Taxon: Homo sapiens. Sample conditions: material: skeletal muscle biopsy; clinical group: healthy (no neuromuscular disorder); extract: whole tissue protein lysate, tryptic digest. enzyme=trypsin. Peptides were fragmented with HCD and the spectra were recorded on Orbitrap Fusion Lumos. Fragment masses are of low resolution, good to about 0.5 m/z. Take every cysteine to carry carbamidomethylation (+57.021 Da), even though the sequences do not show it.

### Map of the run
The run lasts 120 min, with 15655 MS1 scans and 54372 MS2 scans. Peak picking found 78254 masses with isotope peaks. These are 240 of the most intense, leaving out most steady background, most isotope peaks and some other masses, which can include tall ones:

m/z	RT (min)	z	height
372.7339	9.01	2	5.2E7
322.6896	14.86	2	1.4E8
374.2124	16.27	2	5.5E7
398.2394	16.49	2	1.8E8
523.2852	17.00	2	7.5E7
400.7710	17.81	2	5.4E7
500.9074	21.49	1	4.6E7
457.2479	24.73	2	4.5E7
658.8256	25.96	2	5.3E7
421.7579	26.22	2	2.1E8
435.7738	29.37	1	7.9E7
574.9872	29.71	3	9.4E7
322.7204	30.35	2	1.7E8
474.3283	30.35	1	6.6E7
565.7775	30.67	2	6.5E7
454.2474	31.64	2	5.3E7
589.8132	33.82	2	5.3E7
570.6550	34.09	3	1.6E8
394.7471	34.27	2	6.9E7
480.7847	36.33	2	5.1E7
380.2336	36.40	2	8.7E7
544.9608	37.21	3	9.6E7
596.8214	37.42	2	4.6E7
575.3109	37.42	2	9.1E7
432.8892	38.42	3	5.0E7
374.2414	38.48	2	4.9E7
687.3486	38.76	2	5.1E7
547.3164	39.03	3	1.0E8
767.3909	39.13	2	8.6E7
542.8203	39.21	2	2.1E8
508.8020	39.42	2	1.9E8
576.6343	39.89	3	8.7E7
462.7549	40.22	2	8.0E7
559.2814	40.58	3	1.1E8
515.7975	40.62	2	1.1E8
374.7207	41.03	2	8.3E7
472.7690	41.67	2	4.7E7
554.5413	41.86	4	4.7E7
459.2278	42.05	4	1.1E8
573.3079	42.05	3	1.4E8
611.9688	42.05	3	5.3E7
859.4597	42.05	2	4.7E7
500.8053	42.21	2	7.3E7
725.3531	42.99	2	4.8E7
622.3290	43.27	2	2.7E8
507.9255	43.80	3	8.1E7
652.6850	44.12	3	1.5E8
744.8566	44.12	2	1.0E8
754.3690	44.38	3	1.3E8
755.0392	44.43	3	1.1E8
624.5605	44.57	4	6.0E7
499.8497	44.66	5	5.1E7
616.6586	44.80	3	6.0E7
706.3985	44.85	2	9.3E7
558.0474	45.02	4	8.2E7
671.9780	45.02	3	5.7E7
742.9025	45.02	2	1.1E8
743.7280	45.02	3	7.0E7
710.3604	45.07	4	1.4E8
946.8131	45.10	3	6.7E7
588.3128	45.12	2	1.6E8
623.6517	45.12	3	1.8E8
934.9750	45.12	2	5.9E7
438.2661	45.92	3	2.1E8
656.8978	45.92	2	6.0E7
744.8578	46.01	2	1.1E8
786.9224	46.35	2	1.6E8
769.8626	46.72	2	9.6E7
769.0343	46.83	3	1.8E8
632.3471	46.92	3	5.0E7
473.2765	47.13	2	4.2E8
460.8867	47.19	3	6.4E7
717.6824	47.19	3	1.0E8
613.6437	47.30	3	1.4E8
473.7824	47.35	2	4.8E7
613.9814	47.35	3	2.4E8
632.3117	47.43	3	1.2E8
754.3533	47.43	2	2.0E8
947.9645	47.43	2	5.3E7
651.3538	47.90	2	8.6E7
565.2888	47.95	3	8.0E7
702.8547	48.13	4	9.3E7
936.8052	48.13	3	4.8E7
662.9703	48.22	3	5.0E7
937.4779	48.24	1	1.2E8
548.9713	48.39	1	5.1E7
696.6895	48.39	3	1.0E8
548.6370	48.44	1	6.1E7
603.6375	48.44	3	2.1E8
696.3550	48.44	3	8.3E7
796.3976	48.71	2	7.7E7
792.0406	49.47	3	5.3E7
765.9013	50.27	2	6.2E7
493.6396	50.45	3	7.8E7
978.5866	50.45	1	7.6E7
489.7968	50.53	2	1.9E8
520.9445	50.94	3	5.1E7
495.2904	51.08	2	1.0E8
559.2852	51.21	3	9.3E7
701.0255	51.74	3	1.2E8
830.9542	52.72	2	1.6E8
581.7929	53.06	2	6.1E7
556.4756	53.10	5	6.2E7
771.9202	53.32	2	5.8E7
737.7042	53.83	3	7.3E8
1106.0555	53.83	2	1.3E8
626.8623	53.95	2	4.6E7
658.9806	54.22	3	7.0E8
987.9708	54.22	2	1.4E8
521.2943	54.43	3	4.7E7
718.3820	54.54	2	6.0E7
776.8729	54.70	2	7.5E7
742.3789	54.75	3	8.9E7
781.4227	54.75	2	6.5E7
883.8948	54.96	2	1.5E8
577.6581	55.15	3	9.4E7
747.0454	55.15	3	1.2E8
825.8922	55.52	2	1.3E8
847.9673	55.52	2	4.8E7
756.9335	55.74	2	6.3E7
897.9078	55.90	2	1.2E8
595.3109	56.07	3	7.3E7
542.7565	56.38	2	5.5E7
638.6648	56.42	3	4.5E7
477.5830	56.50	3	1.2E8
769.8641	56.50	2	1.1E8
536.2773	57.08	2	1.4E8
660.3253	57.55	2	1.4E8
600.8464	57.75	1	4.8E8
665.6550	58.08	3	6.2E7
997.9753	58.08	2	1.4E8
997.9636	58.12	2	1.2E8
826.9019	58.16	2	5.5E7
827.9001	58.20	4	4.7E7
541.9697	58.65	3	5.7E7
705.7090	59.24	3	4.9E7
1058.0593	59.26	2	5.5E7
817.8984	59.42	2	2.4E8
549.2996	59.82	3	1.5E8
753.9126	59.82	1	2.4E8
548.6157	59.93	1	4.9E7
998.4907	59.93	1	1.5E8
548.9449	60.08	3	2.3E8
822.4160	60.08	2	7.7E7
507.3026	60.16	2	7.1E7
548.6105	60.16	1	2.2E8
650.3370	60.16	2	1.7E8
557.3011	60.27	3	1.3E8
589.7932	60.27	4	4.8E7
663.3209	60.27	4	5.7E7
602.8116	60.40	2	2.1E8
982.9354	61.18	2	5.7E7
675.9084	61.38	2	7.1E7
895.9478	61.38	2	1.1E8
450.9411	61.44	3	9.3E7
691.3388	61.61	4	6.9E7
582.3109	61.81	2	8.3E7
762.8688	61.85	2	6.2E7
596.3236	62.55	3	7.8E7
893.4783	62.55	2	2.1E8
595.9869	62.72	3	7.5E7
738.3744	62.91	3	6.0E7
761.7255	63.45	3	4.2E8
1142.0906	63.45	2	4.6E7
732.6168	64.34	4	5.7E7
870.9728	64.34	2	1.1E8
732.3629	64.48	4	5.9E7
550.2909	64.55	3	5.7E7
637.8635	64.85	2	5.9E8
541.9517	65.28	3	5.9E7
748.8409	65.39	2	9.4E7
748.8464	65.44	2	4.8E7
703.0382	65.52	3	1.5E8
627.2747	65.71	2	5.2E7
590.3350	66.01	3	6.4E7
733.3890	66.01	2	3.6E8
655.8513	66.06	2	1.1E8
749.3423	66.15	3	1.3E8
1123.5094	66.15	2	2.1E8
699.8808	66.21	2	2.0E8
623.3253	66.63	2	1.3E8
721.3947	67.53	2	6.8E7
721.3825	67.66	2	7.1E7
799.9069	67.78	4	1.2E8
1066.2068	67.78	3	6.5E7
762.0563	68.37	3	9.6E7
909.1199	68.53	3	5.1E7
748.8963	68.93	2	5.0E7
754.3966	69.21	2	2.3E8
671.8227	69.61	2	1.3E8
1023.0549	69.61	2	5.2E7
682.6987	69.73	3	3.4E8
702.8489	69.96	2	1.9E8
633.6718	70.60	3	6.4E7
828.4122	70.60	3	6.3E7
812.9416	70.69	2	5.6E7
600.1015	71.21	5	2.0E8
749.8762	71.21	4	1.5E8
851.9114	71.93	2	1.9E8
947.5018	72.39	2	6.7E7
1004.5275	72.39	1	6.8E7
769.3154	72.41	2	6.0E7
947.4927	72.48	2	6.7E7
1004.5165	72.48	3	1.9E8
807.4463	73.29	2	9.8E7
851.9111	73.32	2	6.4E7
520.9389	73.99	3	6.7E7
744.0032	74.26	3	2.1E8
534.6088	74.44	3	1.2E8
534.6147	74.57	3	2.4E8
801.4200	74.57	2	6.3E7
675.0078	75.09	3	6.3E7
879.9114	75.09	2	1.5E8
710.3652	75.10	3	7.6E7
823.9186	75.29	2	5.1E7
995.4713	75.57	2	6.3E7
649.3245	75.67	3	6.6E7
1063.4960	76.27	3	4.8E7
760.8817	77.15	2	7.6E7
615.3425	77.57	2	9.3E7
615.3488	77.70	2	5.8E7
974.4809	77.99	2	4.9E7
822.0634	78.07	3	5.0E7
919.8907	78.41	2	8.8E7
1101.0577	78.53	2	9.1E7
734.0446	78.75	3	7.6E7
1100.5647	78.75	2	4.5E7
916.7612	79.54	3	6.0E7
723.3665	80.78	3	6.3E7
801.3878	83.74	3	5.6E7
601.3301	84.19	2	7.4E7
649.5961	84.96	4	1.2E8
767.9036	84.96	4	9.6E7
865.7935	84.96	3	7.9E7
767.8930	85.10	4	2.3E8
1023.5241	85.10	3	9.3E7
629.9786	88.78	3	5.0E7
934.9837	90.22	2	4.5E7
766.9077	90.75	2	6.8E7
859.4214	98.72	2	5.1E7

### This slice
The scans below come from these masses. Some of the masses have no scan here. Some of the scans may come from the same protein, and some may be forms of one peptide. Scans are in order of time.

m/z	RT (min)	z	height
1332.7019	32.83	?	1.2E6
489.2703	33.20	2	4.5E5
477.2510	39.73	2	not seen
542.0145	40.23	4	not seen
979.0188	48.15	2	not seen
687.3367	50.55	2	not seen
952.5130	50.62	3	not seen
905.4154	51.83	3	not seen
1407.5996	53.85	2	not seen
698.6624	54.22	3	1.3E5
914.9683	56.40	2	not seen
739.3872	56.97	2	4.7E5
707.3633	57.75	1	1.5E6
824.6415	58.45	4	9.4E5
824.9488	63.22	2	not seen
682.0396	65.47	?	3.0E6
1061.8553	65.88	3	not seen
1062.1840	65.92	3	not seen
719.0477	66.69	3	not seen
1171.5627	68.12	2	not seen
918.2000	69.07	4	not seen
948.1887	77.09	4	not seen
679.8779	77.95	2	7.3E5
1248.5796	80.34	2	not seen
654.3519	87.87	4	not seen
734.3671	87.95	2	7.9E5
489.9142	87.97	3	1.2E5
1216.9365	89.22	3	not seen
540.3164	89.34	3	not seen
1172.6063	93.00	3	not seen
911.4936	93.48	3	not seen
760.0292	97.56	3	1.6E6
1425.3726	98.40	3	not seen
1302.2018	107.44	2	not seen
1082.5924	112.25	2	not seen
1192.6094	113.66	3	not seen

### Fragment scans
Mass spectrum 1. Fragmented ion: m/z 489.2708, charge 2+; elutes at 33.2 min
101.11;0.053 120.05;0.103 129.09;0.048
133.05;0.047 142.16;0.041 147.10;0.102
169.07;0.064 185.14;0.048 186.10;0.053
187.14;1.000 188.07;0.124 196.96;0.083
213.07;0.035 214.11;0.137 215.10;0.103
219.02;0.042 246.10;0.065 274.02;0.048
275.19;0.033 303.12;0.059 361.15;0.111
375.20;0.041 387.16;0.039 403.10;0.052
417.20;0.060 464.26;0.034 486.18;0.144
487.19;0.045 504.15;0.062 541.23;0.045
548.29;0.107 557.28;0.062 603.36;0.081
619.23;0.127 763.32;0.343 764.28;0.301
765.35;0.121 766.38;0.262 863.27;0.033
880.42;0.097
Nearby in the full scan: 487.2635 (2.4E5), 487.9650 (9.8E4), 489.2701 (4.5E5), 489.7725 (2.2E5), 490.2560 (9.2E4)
Shortlist:
1. TICIETIK, 0.85
Protein: Fibrillin-1 (FBN1, P35555)
Matched peaks:
a2 187.14
y6 763.32
y3 361.15
b2 215.10
y1 147.10
b2-18 196.96
y5 603.36
y1-18 129.09
b3 375.20

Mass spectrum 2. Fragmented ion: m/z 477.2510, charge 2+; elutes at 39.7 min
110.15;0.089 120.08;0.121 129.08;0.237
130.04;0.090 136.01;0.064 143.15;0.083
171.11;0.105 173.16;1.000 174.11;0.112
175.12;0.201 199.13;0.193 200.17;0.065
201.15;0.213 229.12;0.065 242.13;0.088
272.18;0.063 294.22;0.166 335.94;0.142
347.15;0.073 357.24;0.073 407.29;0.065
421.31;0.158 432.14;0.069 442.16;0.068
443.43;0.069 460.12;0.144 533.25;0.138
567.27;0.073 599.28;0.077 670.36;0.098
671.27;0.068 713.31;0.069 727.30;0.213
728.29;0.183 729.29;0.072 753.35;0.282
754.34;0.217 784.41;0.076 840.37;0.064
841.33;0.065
Shortlist:
1. SLGSSDLKF, 0.60
Protein: 3-hydroxyisobutyryl-CoA hydrolase, mitochondrial (HIBCH, Q6NVY1), if the peptide is right
Matched peaks:
a2 173.16
y7 753.35
b2 201.15
y2 294.22
imm F 120.08
b5 432.14
y3 407.29

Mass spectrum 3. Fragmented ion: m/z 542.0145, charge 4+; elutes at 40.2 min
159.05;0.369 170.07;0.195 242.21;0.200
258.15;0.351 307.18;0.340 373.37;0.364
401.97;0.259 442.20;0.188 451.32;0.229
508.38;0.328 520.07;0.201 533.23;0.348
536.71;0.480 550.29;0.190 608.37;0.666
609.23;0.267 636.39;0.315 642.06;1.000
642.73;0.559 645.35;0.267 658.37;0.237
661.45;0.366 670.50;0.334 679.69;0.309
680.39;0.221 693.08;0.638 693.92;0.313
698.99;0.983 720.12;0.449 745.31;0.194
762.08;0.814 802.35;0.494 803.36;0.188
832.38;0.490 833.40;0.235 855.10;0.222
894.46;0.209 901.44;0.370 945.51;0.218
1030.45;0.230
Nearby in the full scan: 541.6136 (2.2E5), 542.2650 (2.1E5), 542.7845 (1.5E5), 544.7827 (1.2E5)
Shortlist:
1. AGLTNWHAGNIEVGHGMICK, 0.99
Protein: Histone-lysine N-methyltransferase SMYD1 (SMYD1, Q8NB12)
Matched peaks:
y17^3 642.06
y19^3 698.99
y14^2 762.08
y5 608.37
y7 802.35
y8 901.44
imm W 159.05
y6^2 373.37
y4-18 533.23
y2 307.18
y14^3 508.38
y18^3 679.69
y5 isotope 609.23
y7^2 401.97
y9 1030.45
y8^2 451.32
y15^2 855.10
b15^3 520.07
b3 242.21
y6 745.31
y7 isotope 803.36

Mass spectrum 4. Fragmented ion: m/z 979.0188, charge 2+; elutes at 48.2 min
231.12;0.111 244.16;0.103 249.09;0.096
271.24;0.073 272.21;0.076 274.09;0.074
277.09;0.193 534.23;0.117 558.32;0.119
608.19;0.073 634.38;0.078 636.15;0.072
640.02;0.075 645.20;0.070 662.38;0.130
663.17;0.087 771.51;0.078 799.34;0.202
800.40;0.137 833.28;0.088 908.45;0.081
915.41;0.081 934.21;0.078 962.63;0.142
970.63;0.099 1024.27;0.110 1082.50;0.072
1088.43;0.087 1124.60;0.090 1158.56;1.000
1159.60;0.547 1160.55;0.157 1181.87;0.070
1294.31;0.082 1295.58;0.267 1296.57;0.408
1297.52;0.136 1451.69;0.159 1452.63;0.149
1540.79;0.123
Shortlist:
1. KLTYGVHPVEVAEEVMR, 0.99
Protein: Dehydrogenase/reductase SDR family member 7C (DHRS7C, A6NNS2)
Matched peaks:
y10 1158.56
y10 isotope 1159.60
y11 1295.58
b7 799.34
y13 1451.69
y13 isotope 1452.63
b6 662.38
y4 534.23
b10 1124.60
y7 833.28
y16^2 915.41
a6 634.38
a7 771.51

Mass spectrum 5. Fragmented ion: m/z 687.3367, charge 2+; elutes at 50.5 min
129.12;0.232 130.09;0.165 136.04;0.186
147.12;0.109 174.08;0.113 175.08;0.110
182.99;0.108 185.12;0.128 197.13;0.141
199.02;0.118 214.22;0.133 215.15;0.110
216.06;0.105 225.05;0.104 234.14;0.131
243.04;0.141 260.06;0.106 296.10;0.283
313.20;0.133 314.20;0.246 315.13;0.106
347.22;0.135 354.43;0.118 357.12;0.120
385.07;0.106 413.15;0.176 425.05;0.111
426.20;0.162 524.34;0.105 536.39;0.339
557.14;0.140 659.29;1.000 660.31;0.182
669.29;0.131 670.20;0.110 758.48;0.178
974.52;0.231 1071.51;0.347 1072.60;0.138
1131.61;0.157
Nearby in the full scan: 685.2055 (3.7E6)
Shortlist:
1. (ac)-MEPSEVPSQISK, 0.99
Protein: Protein phosphatase 1 regulatory subunit 3A (PPP1R3A, Q16821)
Matched peaks:
y6 659.29
y10 1071.51
y10^2 536.39
y1-18 129.12
y9 974.52
y6 isotope 660.31
y7 758.48
y10 isotope 1072.60
y3 347.22
y2 234.14
b1 174.08
y1 147.12

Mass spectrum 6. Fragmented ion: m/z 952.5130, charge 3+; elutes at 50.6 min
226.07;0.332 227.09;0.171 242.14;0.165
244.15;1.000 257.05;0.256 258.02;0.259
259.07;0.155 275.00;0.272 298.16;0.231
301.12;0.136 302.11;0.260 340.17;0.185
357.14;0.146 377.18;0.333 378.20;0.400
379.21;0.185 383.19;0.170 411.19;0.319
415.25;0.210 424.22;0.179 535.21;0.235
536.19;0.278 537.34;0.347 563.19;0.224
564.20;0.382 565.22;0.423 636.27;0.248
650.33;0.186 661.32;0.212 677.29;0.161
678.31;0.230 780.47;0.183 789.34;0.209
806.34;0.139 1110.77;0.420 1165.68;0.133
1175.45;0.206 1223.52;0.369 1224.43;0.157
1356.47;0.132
Shortlist:
1. LPEAPQPEGPATSSSLQEQKPLNVIPK, 0.90
Protein: Integrin beta-1-binding protein 2 (ITGB1BP2, Q9UKP3)
Matched peaks:
y2 244.15
y21^2 1110.77
y23^2 1223.52
y2-18 226.07
b4 411.19
b6 636.27
b3 340.17
y7 780.47
a4 383.19
y3 357.14
y10 1165.68

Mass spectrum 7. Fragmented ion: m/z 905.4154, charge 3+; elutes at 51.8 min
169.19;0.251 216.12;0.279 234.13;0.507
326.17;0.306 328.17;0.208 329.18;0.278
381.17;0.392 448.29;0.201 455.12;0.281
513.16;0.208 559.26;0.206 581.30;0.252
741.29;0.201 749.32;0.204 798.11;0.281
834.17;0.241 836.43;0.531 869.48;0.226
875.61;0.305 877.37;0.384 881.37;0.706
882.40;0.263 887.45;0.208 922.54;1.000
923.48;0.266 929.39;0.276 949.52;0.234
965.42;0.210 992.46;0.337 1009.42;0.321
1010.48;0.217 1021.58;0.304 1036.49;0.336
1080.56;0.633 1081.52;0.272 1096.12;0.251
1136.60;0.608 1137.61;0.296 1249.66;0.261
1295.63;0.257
Shortlist:
1. ESDSSASTSLPVEESQAQGNESLFSK, 0.90
Protein: Protein phosphatase 1 regulatory subunit 3A (PPP1R3A, Q16821)
Matched peaks:
y8 881.37
y10 1080.56
y2 234.13
y3 381.17
y9-17 992.46
y9 1009.42
y16^2 875.61
y2-18 216.12
y10 isotope 1081.52
y8 isotope 882.40
y24^2 1249.66
y12 1295.63
y5 581.30
y21-18^2 1096.12
y9 isotope 1010.48
b10 965.42
b6-18 559.26

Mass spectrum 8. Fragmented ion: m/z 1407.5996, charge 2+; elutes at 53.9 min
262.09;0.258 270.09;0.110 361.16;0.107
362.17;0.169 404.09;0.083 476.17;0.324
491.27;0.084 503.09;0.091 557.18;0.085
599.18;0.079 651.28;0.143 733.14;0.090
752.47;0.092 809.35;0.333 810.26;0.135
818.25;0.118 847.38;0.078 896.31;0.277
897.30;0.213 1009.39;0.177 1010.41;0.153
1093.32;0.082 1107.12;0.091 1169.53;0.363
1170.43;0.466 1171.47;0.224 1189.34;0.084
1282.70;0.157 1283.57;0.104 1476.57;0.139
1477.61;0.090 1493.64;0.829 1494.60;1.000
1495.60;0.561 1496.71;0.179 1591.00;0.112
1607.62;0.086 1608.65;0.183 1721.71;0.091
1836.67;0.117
Shortlist:
1. TCVDVNECDLNPNICLSGTCENTK with an M+1 precursor, 0.55
2. TCVDVNECDLNPN(deam)ICLSGTCENTK, 0.20
3. TCVDVNECDLN(deam)PNICLSGTCENTK, 0.10
Protein: Fibrillin-1 (FBN1, P35555)
Matched peaks for the first candidate:
y13 1493.64
y10 1169.53
y7 809.35
b4 476.17
y8 896.31
b2 262.09
y9 1009.39
y3 362.17
y11 1282.70
y5 651.28
y13-17 1476.57
y7 isotope 810.26
b7 818.25
b3 361.16
y11 isotope 1283.57
y6 752.47
y13-17 isotope 1477.61
y14 1607.62
b5-18 557.18
b10-17 1189.34
y4 491.27
b9 1093.32

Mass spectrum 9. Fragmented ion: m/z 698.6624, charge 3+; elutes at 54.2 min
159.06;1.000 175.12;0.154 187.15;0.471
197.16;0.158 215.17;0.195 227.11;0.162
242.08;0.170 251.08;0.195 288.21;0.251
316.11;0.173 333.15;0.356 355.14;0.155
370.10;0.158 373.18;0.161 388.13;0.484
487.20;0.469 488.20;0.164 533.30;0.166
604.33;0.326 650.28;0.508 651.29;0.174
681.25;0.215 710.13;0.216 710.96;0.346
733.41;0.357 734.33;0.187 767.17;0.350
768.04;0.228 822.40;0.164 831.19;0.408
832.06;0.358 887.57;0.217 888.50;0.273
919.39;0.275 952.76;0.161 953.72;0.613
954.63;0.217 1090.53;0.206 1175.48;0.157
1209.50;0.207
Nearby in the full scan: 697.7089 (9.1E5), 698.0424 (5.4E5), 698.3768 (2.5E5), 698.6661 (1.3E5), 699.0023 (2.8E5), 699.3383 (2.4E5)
Shortlist:
1. SYHVYPEQGNWEASIWK, 0.99
Protein: Dehydrogenase/reductase SDR family member 7C (DHRS7C, A6NNS2)
Matched peaks:
imm W 159.06
b5 650.28
b3 388.13
b4 487.20
y6 733.41
y2 333.15
y5 604.33
y7 919.39
b11^2 681.25
y9 1090.53
b2 251.08
y6 isotope 734.33
b5 isotope 651.29
y2-17 316.11
y4 533.30
b4 isotope 488.20
b3-18 370.10
b10 1175.48

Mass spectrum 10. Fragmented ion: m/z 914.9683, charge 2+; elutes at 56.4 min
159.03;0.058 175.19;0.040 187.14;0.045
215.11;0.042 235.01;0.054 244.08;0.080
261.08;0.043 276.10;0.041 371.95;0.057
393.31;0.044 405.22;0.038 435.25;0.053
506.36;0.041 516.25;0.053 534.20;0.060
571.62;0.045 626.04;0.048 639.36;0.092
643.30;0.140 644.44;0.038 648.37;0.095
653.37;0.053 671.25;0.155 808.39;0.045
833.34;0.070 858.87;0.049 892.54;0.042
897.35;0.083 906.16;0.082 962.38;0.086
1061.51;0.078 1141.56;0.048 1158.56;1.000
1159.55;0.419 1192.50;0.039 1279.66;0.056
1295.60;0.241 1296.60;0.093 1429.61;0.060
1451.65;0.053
Against scan 4, the neutral mass is about 128.10 Da lighter. Shared peaks include that scan's y7, y10 and y13. Moved by the same mass: scan 4's b7 to 671.25 (b6 here).
Shortlist:
1. LTYGVHPVEVAEEVMR, 0.99
Protein: Dehydrogenase/reductase SDR family member 7C (DHRS7C, A6NNS2)
Matched peaks:
y10 1158.56
y10 isotope 1159.55
y11 or b12 1295.60
b6 671.25
a6 643.30
y11^2 or b12^2 648.37
y11-18^2 or b12-18^2 639.36
y8 962.38
prec-18^2 906.16
y9 1061.51
y7 833.34
y13 1451.65
b4 435.25
b6-18 653.37
y15^2 858.87
y10-17 1141.56
y14^2 808.39
a2 187.14
b2 215.11
a5 506.36
y1 175.19
y3 405.22

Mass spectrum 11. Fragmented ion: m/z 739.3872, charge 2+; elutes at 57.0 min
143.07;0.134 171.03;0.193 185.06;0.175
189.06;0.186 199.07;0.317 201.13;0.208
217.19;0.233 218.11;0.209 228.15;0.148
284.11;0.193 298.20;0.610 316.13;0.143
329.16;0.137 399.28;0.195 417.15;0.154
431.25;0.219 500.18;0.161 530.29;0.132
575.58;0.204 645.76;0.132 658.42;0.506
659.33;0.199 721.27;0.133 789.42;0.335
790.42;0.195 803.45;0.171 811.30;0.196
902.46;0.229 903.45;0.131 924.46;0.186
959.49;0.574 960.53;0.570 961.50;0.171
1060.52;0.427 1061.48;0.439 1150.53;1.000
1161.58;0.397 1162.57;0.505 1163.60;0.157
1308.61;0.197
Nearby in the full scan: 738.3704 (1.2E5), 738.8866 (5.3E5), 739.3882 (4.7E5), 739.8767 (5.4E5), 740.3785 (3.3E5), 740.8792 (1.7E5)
Shortlist:
1. DTVTTGLMGAVNVAK with an M+1 precursor, 0.85
Protein: Perilipin-4 (PLIN4, Q96Q06)
Matched peaks:
b3-18 298.20
y10 959.49
y7 658.42
y11 1060.52
y12 1161.58
y8 789.42
b2-18 199.07
b2 217.19
y9 902.46
y4 431.25
y2 218.11
y2-17 201.13
y7 isotope 659.33
b4-18 399.28
y8 isotope 790.42
a2 189.06
b5-18 500.18
b4 417.15
b3 316.13
y5 530.29
y9 isotope 903.45

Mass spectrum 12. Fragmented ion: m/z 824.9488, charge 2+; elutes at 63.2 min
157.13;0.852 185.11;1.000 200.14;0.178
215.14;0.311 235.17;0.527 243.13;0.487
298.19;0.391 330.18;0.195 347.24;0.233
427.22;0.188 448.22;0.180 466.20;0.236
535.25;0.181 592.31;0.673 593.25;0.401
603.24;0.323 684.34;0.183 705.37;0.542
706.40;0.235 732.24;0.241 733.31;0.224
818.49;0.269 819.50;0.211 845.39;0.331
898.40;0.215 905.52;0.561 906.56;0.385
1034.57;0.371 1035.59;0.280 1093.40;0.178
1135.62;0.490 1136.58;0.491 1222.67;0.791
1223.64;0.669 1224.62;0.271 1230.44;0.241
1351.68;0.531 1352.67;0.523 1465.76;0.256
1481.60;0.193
Shortlist:
1. AILESTESLLGSTSIK, 0.90
Protein: Protein phosphatase 1 regulatory subunit 3A (PPP1R3A, Q16821)
Matched peaks:
b2 185.11
a2 157.13
y12 1222.67
y6 592.31
y12 isotope 1223.64
y9 905.52
y7 705.37
y13 1351.68
y13 isotope 1352.67
y11 1135.62
y2-17 243.13
b3 298.19
y9 isotope 906.56
y10 1034.57
y10 isotope 1035.59
y8 818.49
y7 isotope 706.40
y3 347.24
y3-17 330.18
b4 427.22
y5 535.25
y4 448.22

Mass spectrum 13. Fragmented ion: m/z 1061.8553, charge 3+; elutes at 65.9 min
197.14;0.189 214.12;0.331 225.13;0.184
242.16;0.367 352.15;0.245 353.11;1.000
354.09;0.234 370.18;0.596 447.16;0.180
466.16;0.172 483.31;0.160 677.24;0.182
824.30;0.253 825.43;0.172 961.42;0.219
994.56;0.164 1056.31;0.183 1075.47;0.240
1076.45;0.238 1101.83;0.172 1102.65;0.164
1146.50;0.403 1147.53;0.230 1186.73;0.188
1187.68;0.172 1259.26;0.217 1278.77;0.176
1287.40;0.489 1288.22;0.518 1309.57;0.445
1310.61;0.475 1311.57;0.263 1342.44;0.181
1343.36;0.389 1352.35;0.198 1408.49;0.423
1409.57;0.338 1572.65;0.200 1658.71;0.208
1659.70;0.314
Shortlist:
1. QLQLQGGSGLNTGSALSYVYANHFTEAGGSR, 0.99
Protein: Collagen alpha-3(VI) chain (COL6A3, P12111)
Matched peaks:
b3-17 353.11
b3 370.18
y26^2 1287.40
y12 1309.57
y13 1408.49
y11 1146.50
b2 242.16
y13 isotope 1409.57
a2 214.12
y8 824.30
b3-18 352.15
y10 1075.47
b3-17 isotope 354.09
y11 isotope 1147.53
y9 961.42
y15 1658.71
y23^2 1186.73
b2-17 225.13
y7 677.24
y5 447.16
y8 isotope 825.43
b4-17 466.16
y21^2 1101.83
b4 483.31

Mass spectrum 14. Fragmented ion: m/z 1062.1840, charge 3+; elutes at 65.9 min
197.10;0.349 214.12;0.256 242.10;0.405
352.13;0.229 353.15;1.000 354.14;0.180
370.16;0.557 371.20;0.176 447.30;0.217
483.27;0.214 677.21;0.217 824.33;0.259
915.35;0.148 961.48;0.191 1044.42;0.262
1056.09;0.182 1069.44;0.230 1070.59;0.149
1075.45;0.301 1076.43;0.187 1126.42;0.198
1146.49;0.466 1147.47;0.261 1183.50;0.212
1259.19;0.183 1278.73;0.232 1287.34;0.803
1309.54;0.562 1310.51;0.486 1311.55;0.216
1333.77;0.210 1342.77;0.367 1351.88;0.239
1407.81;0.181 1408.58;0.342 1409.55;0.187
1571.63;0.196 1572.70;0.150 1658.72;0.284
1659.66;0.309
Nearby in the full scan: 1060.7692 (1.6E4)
Compared with scan 13, this peptide measures about 0.99 Da heavier. Shared peaks include scan 13's y8, y9, y10, y11, y12, y13, y15 and y26^2.
Shortlist:
1. QLQLQGGSGLN(deam)TGSALSYVYANHFTEAGGSR, 0.60
2. QLQLQ(deam)GGSGLNTGSALSYVYANHFTEAGGSR, 0.15
3. QLQLQGGSGLNTGSALSYVYANHFTEAGGSR with an M+1 precursor, 0.10
Protein: Collagen alpha-3(VI) chain (COL6A3, P12111)
Matched peaks for the first candidate:
b3-17 353.15
y26^2 1287.34
y12 1309.54
b3 370.16
y12 isotope 1310.51
y11 1146.49
b2 242.10
b14 or y27-18^2 1342.77
y13 1408.58
y15 isotope 1659.66
y10 1075.45
y15 1658.72
y20^2 1044.42
y11 isotope 1147.47
y8 824.33
a2 214.12
y27^2 1351.88
y26-18^2 1278.73
a11 1069.44
b3-18 352.13
y5 447.30
y7 677.21
b4 483.27
y14 1571.63
y9 961.48
y13 isotope 1409.55
y10 isotope 1076.43
y25^2 1259.19
b3-17 isotope 354.14
b3 isotope 371.20
y14 isotope 1572.70

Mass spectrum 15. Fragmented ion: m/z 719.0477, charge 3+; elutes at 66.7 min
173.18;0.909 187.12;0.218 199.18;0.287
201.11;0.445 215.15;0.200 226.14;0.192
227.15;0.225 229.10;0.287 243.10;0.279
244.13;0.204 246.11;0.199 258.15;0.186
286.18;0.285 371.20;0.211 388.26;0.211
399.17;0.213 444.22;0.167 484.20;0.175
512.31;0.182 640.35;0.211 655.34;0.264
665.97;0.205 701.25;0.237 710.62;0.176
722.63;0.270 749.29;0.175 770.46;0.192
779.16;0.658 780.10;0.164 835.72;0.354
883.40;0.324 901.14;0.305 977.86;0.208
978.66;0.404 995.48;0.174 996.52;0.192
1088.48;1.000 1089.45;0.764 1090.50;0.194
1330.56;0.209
Shortlist:
1. SLGPMILINKPLENMEEAR, 0.99
Protein: Protein phosphatase 1 regulatory subunit 3A (PPP1R3A, Q16821)
Matched peaks:
y9 1088.48
a2 173.18
y9 isotope 1089.45
y13^2 779.16
b2 201.11
y14^2 835.72
y15^2 901.14
y2-17 229.10
y12^2 722.63
y11 1330.56
y17^2 977.86
y11^2 665.97
y2 246.11
b3 258.15
y6 749.29
y11^3 444.22

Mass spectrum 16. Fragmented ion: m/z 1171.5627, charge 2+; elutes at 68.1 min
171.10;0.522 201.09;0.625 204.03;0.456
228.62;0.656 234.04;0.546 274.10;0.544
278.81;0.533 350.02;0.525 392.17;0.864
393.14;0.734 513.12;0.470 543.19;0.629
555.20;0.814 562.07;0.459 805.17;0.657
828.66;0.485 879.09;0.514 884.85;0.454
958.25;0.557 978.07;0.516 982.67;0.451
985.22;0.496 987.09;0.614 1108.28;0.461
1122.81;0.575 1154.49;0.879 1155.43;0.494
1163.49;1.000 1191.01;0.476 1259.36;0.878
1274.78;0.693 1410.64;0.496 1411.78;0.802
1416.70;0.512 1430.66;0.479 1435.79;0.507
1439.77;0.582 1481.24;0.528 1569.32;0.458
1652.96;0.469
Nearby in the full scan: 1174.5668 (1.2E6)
Shortlist: none found

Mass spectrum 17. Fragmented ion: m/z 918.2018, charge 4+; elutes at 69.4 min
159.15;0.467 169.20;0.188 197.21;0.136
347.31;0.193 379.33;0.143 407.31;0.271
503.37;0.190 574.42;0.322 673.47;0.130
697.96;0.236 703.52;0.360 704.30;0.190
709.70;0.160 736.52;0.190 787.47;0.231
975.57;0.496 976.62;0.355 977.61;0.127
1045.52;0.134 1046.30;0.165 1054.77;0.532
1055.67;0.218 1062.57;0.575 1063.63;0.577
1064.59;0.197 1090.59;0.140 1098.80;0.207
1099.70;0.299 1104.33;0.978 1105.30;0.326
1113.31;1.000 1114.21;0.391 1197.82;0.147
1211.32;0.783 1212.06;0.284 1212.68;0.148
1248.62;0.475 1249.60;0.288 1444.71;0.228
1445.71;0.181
Shortlist:
1. LGVHPLSCHGWVLGEHGDSSVPVWSGMNVAGVSLK with an M+1 precursor, 0.45
Protein: L-lactate dehydrogenase A chain (LDHA, P00338), if the peptide is right
Matched peaks:
b21^2 1113.31
b21-18^2 1104.33
b23^2 1211.32
b20^2 1063.63
y11 1062.57
b20-18^2 1054.77
y10 975.57
y12 1248.62
imm W 159.15
y6 574.42
y12 isotope 1249.60
b4 407.31
y8 787.47
y14 1444.71
y3 347.31
y5 503.37
y14 isotope 1445.71
b20^3 709.70
a4 379.33
y11-17 1045.52
y7 673.47

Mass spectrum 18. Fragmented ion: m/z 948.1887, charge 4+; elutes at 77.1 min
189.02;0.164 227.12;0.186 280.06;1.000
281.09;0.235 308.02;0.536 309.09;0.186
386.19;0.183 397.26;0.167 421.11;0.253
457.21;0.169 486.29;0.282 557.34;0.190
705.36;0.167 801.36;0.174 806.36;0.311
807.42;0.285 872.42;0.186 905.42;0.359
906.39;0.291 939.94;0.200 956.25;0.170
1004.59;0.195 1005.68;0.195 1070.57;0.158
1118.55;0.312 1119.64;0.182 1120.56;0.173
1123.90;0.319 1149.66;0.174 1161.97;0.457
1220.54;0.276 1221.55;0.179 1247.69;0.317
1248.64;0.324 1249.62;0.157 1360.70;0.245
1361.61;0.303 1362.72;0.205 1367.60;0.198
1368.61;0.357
Shortlist:
1. CFICNSQDPYHETLNPDSHLIEN(deam)VVTTFAPNR, 0.30
2. CFICN(deam)SQDPYHETLNPDSHLIENVVTTFAPNR, 0.20
3. CFICNSQ(deam)DPYHETLNPDSHLIENVVTTFAPNR, 0.15
4. CFICNSQDPYHETLNPDSHLIENVVTTFAPNR with an M+1 precursor, 0.10
Protein: Laminin subunit beta-1 (LAMB1, P07942), if the peptide is right
Matched peaks for the first candidate:
a2 280.06
b2 308.02
y30^3 or b30-18^3 1161.97
y8 905.42
y11 1248.64
y29^3 1123.90
y7 806.36
y12 1361.61
b3 421.11
y12 isotope 1362.72
y9 1004.59
y3 386.19
b19-18^2 1149.66
y17^2 956.25
y4 457.21
y6 705.36
y28^3 1070.57
y11 isotope 1249.62

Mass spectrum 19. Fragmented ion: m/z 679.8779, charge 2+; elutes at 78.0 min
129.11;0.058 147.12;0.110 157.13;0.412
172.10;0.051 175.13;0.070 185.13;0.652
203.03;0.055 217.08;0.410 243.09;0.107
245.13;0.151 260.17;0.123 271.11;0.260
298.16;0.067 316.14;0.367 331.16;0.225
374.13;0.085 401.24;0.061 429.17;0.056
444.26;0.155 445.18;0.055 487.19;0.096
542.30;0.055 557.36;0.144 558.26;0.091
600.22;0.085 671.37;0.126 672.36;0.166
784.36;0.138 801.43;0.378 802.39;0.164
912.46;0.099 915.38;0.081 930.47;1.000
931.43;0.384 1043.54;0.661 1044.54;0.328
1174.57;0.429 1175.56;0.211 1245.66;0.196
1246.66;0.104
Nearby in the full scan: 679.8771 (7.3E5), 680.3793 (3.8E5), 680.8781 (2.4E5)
Shortlist:
1. LAMLEEDLLALK, 0.90
Protein: 3-hydroxyisobutyryl-CoA hydrolase, mitochondrial (HIBCH, Q6NVY1)
Matched peaks:
y8 930.47
y9 1043.54
b2 185.13
y10 1174.57
a2 157.13
y8 isotope 931.43
y7 801.43
b3 316.14
y9 isotope 1044.54
y3 331.16
y10 isotope 1175.56
y11 1245.66
y6 672.36
y4 444.26
y5 557.36
b7-18 or y7-17 784.36
y2 260.17
y1 147.12
y2-17 243.09
y11 isotope 1246.66
y8-18 912.46
b5 558.26
b8 915.38
b3-18 298.16
y1-18 129.11
b4 429.17
y4 isotope 445.18

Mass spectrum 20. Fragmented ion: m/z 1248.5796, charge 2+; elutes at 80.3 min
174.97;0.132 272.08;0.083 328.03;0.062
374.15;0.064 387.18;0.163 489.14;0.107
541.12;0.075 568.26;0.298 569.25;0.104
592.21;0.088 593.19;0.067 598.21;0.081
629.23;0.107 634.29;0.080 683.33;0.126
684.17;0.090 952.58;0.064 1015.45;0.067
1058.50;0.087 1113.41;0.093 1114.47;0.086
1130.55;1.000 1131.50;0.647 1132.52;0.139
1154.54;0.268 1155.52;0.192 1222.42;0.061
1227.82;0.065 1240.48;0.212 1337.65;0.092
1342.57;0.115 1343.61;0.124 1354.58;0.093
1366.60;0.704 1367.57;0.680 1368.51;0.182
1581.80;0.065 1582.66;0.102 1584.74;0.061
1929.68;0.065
Shortlist:
1. RDDLEMAALDPDLENDDFFVR, 0.90
Protein: LIM domain only protein 7 (LMO7, Q8WWI1)
Matched peaks:
b10 1130.55
y11 1366.60
y11 isotope 1367.57
b10 isotope 1131.50
y4 568.26
y9 1154.54
prec-17^2 1240.48
y9 isotope 1155.52
b3 387.18
y1 174.97
y5 683.33
b12 1342.57
b5 629.23
y4 isotope 569.25
b10-17 or y19^2 1113.41
b2 272.08
b9 1015.45
b14 1584.74

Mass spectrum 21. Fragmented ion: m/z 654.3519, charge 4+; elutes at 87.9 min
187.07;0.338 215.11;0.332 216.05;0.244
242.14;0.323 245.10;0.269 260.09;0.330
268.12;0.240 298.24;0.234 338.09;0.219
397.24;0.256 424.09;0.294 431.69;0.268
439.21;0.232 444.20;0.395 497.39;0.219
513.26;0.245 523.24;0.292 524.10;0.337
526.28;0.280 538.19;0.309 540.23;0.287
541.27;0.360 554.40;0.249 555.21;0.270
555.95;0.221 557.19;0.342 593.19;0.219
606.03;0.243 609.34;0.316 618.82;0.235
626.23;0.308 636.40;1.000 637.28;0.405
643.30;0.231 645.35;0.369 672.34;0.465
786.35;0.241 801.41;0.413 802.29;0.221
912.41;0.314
Against scan 19, this peptide measures about 1255.64 Da heavier. The peaks in common include scan 19's y2, y4, y5, y6 and y7.
Shortlist:
1. AGIATHFVDSEKLAMLEEDLLALK, 0.90
Protein: 3-hydroxyisobutyryl-CoA hydrolase, mitochondrial (HIBCH, Q6NVY1)
Matched peaks:
y6 672.34
y7 801.41
y4 444.20
y5 557.19
y2 260.09
b3 or y2-18 242.14
b9 912.41
a6 523.24
y5-17 540.23
b15^2 786.35
y7 isotope 802.29

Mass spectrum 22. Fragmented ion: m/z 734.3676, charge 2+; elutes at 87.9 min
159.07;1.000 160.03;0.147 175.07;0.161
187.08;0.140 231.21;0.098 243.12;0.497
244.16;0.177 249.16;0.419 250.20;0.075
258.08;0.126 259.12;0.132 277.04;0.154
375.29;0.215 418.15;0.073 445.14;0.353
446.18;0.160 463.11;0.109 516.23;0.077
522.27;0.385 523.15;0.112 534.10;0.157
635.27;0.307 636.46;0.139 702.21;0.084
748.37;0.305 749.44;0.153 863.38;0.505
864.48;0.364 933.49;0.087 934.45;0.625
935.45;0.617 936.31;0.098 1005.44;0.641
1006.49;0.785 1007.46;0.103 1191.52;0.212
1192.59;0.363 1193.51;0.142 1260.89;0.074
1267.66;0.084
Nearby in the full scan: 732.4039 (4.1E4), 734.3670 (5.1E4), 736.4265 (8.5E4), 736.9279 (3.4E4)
Shortlist:
1. EFWAADIIFAER, 0.99
Protein: Histone-lysine N-methyltransferase SMYD1 (SMYD1, Q8NB12)
Matched peaks:
imm W 159.07
y9 1005.44
y8 934.45
y7 863.38
a2 249.16
y4 522.27
b3-18 445.14
y5 635.27
y6 748.37
y10 1191.52
y1 175.07
b4 534.10
b2 277.04
y6 isotope 749.44
y5 isotope 636.46
b2-18 259.12
y4 isotope 523.15
b3 463.11
b6-18 702.21
b4-18 516.23

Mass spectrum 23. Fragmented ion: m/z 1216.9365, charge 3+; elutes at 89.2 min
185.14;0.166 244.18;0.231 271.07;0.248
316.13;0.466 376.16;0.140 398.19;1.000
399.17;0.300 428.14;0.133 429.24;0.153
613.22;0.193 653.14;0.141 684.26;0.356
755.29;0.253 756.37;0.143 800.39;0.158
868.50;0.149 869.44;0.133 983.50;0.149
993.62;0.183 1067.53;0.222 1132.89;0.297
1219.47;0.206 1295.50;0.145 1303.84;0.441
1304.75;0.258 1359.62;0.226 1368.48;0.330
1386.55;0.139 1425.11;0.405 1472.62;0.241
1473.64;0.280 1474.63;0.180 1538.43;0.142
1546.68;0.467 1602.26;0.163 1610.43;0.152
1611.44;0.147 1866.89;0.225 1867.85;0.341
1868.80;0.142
Shortlist:
1. LAMLQNELEGLGDIFHPMNAEEQAQLAASQPGPK with an M+1 precursor, 0.30
2. LAMLQNELEGLGDIFHPMN(deam)AEEQAQLAASQPGPK, 0.30
3. LAMLQNELEGLGDIFHPMNAEEQ(deam)AQLAASQPGPK, 0.20
Protein: Perilipin-4 (PLIN4, Q96Q06), if the peptide is right
Matched peaks for the first candidate:
y4 398.19
y29^2 1546.68
b3 316.13
y25^2 1303.84
y27^2 1425.11
y7 684.26
y26^2 1368.48
y4 isotope 399.17
y21^2 1132.89
b27-18^2 1473.64
y8 755.29
y2 244.18
y26-17^2 or y26-18^2 1359.62
y18 1866.89
y11 1067.53
y6 613.22
y19-18^2 or y28^3 993.62
b2 185.14
b7 800.39
b4 429.24
y30^2 1610.43
y9 868.50
y8 isotope 756.37

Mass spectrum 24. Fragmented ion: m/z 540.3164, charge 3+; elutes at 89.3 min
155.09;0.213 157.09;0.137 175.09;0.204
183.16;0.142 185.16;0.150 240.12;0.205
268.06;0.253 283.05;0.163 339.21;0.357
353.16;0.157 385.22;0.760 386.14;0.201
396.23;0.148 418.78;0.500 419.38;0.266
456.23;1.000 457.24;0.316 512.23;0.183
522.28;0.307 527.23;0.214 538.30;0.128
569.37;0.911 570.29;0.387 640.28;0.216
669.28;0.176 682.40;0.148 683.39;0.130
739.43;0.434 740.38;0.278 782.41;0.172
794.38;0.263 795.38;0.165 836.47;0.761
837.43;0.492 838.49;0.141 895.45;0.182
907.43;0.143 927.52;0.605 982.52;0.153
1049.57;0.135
Shortlist:
1. AAPLQGMLPGLLAPLR with an M+1 precursor, 0.70
2. AAPLQ(deam)GMLPGLLAPLR, 0.10
Protein: Collagen alpha-3(VI) chain (COL6A3, P12111), if the peptide is right
Matched peaks for the first candidate:
y4 456.23
y5 569.37
y8 836.47
y3 385.22
y8^2 418.78
y8 isotope 837.43
y7 739.43
y5 isotope 570.29
y4 isotope 457.24
b3 240.12
y1 175.09
y3 isotope 386.14
b7 669.28
b8 782.41
b4 353.16
y6 682.40
y1-18 157.09
b11 1049.57
b6 538.30

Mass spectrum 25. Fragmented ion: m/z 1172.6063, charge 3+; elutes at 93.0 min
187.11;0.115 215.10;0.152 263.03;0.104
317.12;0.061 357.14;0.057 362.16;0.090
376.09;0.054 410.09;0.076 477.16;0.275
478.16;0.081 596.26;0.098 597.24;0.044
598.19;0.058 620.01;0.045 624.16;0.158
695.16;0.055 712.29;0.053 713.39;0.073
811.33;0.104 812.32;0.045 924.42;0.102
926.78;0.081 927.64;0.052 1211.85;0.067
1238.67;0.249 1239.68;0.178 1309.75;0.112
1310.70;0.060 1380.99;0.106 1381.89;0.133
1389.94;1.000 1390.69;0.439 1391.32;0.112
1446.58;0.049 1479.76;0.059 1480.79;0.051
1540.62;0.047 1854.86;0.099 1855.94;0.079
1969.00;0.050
Shortlist:
1. DVFDFIPGSDQLNVISCQGLAPSQGRPGLSLVK with an M+1 precursor, 0.75
Protein: Collagen alpha-1(VI) chain (COL6A1, P12109), if the peptide is right
Matched peaks:
y27^2 1389.94
b4 477.16
y12 1238.67
y12 isotope 1239.68
b5 624.16
b2 215.10
a2 187.11
y13 1309.75
y27-18^2 1380.99
y18 1854.86
a5 596.26
b3 362.16
b4 isotope 478.16
y18 isotope 1855.94
y7 713.39
y23^2 1211.85
y13 isotope 1310.70
y15 1479.76
y7^2 357.14
y15 isotope 1480.79
y28^2 1446.58
y12^2 620.01

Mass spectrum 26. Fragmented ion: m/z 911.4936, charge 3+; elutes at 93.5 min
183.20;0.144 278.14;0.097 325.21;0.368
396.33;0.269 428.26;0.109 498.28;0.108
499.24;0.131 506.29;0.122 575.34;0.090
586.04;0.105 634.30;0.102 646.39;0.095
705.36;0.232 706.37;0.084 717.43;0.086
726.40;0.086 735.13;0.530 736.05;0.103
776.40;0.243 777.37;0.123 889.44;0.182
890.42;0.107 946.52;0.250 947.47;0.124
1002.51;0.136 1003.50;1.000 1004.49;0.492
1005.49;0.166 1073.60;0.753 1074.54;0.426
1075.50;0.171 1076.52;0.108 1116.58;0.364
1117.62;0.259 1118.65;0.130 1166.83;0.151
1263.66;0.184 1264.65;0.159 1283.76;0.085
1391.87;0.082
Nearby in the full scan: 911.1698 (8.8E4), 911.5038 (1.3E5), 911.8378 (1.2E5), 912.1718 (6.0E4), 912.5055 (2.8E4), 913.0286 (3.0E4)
Shortlist:
1. KLAYVAAGDLAPIN(deam)AFIGGLAAQEVMK, 0.30
2. KLAYVAAGDLAPINAFIGGLAAQ(deam)EVMK, 0.30
3. KLAYVAAGDLAPINAFIGGLAAQEVMK with an M+1 precursor, 0.05
Protein: Ubiquitin-like modifier-activating enzyme 1 (UBA1, P22314), if the peptide is right
Matched peaks for the first candidate:
y10 1003.50
b11 1073.60
b15^2 735.13
y10 isotope 1004.49
b11 isotope 1074.54
y11 1116.58
y11 isotope 1117.62
y9 946.52
y7 776.40
y6 705.36
y12 1263.66
y8 or b9 889.44
y12 isotope 1264.65
b10 1002.51
y9 isotope 947.47
y7 isotope 777.37
y4 506.29
b12^2 586.04
y5 634.30
y2 278.14
b6 646.39
b5 575.34
b15-18^2 726.40
b7 717.43
b13 1283.76
y6 isotope 706.37

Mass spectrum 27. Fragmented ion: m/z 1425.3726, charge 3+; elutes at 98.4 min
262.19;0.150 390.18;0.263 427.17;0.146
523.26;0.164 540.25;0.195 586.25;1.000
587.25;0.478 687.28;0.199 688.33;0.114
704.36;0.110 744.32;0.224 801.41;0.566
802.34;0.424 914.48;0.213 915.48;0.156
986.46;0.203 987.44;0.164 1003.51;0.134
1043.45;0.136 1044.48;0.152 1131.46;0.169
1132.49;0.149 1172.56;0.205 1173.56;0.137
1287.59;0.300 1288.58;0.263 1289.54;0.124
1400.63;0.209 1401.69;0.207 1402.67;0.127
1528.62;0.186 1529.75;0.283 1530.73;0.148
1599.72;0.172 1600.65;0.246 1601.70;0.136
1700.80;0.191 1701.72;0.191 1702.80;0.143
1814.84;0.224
Shortlist:
1. QGQIIYNWQGAQSTQDEVAASAILTAQLDEELGGTPVQSR with an M+1 precursor, 0.40
2. QGQIIYNWQGAQSTQDEVAASAILTAQ(deam)LDEELGGTPVQSR, 0.25
Protein: Gelsolin (GSN, P06396), if the peptide is right
Matched peaks for the first candidate:
y5 586.25
y8 801.41
y5 isotope 587.25
y12 1287.59
y3 390.18
y12 isotope 1288.58
y7 744.32
y9 914.48
y13 1400.63
y13 isotope 1401.69
y11 1172.56
b8-17 986.46
y6 687.28
b5 540.25
y16 isotope 1701.72
y16 1700.80
y14 1528.62
y15 1599.72
b9 1131.46
b5-17 523.26
y9 isotope 915.48
y2 262.19
b9 isotope 1132.49
b4 427.17
y11 isotope 1173.56
y10 1043.45
b8 1003.51
y6 isotope 688.33

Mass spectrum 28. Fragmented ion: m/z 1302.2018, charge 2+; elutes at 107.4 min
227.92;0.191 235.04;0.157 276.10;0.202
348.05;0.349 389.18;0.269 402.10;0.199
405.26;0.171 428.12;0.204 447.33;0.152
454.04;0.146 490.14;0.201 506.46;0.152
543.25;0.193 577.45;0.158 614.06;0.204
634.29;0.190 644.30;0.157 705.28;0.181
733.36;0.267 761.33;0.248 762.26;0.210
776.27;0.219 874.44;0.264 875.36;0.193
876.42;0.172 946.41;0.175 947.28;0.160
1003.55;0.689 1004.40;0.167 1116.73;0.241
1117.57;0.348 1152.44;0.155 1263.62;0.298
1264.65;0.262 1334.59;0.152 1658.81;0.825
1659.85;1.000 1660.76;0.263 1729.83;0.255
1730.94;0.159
Shortlist:
1. LAYVAAGDLAPINAFIGGLAAQEVMK, 0.99
Protein: Ubiquitin-like modifier-activating enzyme 1 (UBA1, P22314)
Matched peaks:
y16 isotope 1659.85
y16 1658.81
y10 1003.55
b3 348.05
y12 1263.62
a8 733.36
b9 874.44
y12 isotope 1264.65
y17 1729.83
b8 761.33
y11 1116.73
y7 776.27
y5 634.29
y6 705.28
y9 946.41
y10 isotope 1004.40
y17 isotope 1730.94
y13 1334.59
b4 447.33

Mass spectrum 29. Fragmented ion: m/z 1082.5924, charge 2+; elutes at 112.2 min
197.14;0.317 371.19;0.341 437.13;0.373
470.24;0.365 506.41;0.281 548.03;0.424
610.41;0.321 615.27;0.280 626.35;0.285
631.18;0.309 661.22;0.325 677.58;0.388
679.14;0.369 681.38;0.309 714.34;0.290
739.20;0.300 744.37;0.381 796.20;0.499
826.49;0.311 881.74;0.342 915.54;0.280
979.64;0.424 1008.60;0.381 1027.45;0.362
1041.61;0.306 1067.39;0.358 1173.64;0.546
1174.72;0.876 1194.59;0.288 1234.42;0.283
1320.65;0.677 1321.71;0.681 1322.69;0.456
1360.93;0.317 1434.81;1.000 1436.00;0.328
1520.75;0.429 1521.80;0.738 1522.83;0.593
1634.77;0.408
Shortlist:
1. VSNQTLSLFFTVLQ(deam)DVPVR, 0.90
Protein: Alpha-2-macroglobulin (A2M, P01023)
Matched peaks:
y12 1434.81
y10 1174.72
y13 1521.80
y11 1321.71
b12-17 1320.65
y13 isotope 1522.83
y11 isotope 1322.69
y14 1634.77
y4 470.24
y9 1027.45
y3 371.19
y12 isotope 1436.00
y11^2 661.22
b8-17 826.49
y6 714.34
b6-17 626.35
a6 615.27

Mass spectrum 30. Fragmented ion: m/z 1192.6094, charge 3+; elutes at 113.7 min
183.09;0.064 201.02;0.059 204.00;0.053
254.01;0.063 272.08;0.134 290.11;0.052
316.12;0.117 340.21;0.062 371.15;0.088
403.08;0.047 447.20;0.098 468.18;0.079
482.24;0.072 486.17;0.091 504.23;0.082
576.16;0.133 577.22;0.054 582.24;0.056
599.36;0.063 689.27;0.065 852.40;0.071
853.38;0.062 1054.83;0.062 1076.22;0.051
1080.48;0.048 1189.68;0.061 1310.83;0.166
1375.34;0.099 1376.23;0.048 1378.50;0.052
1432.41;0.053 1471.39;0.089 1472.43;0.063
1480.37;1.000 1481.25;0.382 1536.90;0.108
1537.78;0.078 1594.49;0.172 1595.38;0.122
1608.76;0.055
Shortlist:
1. TSTVDLPIENQLLWQIDREMLN(deam)LYIENEGK, 0.30
2. TSTVDLPIEN(deam)QLLWQIDREMLNLYIENEGK, 0.30
3. TSTVDLPIENQ(deam)LLWQIDREMLNLYIENEGK, 0.20
4. TSTVDLPIENQLLWQ(deam)IDREMLNLYIENEGK, 0.05
Positional isomers that this scan does not fully resolve.
Protein: Heat shock 70 kDa protein 4 (HSPA4, P34932)
Matched peaks for the first candidate:
y24^2 1480.37
y26^2 1594.49
y21^2 1310.83
b3-18 272.08
y5 576.16
y3-17 316.12
y25^2 1536.90
y22^2 1375.34
y4 447.20
b5-18 486.17
y24-18^2 1471.39
b4-18 371.15
b5 504.23
y7 852.40
y6 689.27
b6-18 599.36
y19^2 1189.68
y5 isotope 577.22
y2 204.00
b3 290.11
y9 1080.48

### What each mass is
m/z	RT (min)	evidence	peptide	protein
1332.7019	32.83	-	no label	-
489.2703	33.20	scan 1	TICIETIK	FBN1
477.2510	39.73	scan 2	SLGSSDLKF (uncertain)	HIBCH, if the peptide is right
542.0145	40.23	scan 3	AGLTNWHAGNIEVGHGMICK	SMYD1
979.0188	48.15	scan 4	KLTYGVHPVEVAEEVMR	DHRS7C
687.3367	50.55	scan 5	(ac)-MEPSEVPSQISK	PPP1R3A
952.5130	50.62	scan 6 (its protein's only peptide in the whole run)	LPEAPQPEGPATSSSLQEQKPLNVIPK	ITGB1BP2 (rests on one peptide)
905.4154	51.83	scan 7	ESDSSASTSLPVEESQAQGNESLFSK	PPP1R3A
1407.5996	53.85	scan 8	TCVDVNECDLNPNICLSGTCENTK with an M+1 precursor (modification uncertain)	FBN1
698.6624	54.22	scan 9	SYHVYPEQGNWEASIWK	DHRS7C
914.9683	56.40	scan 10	LTYGVHPVEVAEEVMR	DHRS7C
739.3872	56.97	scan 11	DTVTTGLMGAVNVAK with an M+1 precursor	PLIN4
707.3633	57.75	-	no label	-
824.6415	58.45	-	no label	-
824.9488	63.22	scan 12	AILESTESLLGSTSIK	PPP1R3A
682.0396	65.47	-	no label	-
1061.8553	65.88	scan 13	QLQLQGGSGLNTGSALSYVYANHFTEAGGSR	COL6A3
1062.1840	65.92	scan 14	QLQLQGGSGLN(deam)TGSALSYVYANHFTEAGGSR (modification uncertain)	COL6A3
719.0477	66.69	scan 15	SLGPMILINKPLENMEEAR	PPP1R3A
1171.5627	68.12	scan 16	no label	-
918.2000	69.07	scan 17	LGVHPLSCHGWVLGEHGDSSVPVWSGMNVAGVSLK with an M+1 precursor (only a guess)	LDHA, if the peptide is right
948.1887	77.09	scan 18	CFICNSQDPYHETLNPDSHLIEN(deam)VVTTFAPNR (only a guess)	LAMB1, if the peptide is right
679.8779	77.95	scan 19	LAMLEEDLLALK	HIBCH
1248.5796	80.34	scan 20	RDDLEMAALDPDLENDDFFVR	LMO7
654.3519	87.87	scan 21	AGIATHFVDSEKLAMLEEDLLALK	HIBCH
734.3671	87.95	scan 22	EFWAADIIFAER	SMYD1
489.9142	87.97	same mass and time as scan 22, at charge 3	EFWAADIIFAER	SMYD1
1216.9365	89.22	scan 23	LAMLQNELEGLGDIFHPMNAEEQAQLAASQPGPK with an M+1 precursor (only a guess)	PLIN4, if the peptide is right
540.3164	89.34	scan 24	AAPLQGMLPGLLAPLR with an M+1 precursor (uncertain)	COL6A3, if the peptide is right
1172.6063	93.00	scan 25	DVFDFIPGSDQLNVISCQGLAPSQGRPGLSLVK with an M+1 precursor (uncertain)	COL6A1, if the peptide is right
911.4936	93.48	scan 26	KLAYVAAGDLAPIN(deam)AFIGGLAAQEVMK (only a guess)	UBA1, if the peptide is right
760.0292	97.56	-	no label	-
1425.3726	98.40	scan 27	QGQIIYNWQGAQSTQDEVAASAILTAQLDEELGGTPVQSR with an M+1 precursor (only a guess)	GSN, if the peptide is right
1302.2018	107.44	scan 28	LAYVAAGDLAPINAFIGGLAAQEVMK	UBA1
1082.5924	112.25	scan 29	VSNQTLSLFFTVLQ(deam)DVPVR	A2M
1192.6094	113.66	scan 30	TSTVDLPIENQLLWQIDREMLN(deam)LYIENEGK (site uncertain)	HSPA4

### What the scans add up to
- Scans 1 and 8: 2 peptides of Fibrillin-1 (FBN1, P35555). These scans cover residues 843-850 and 1277-1300 of its 2871 residues.
- Scans 3 and 22: 2 peptides of Histone-lysine N-methyltransferase SMYD1 (SMYD1, Q8NB12). These scans cover residues 26-37 and 399-418 of its 490 residues.
- Scans 4, 9 and 10: 3 peptides of Dehydrogenase/reductase SDR family member 7C (DHRS7C, A6NNS2). These scans cover residues 227-243 and 248-264 of its 312 residues.
- Scans 5, 7, 12 and 15: 4 peptides of Protein phosphatase 1 regulatory subunit 3A (PPP1R3A, Q16821). These scans cover residues 1-12, 128-143, 1007-1025 and 1045-1070 of its 1122 residues.
- Scans 19 and 21: 2 peptides of 3-hydroxyisobutyryl-CoA hydrolase, mitochondrial (HIBCH, Q6NVY1). These scans cover residues 210-233 of its 386 residues. Scan 2 may belong here too.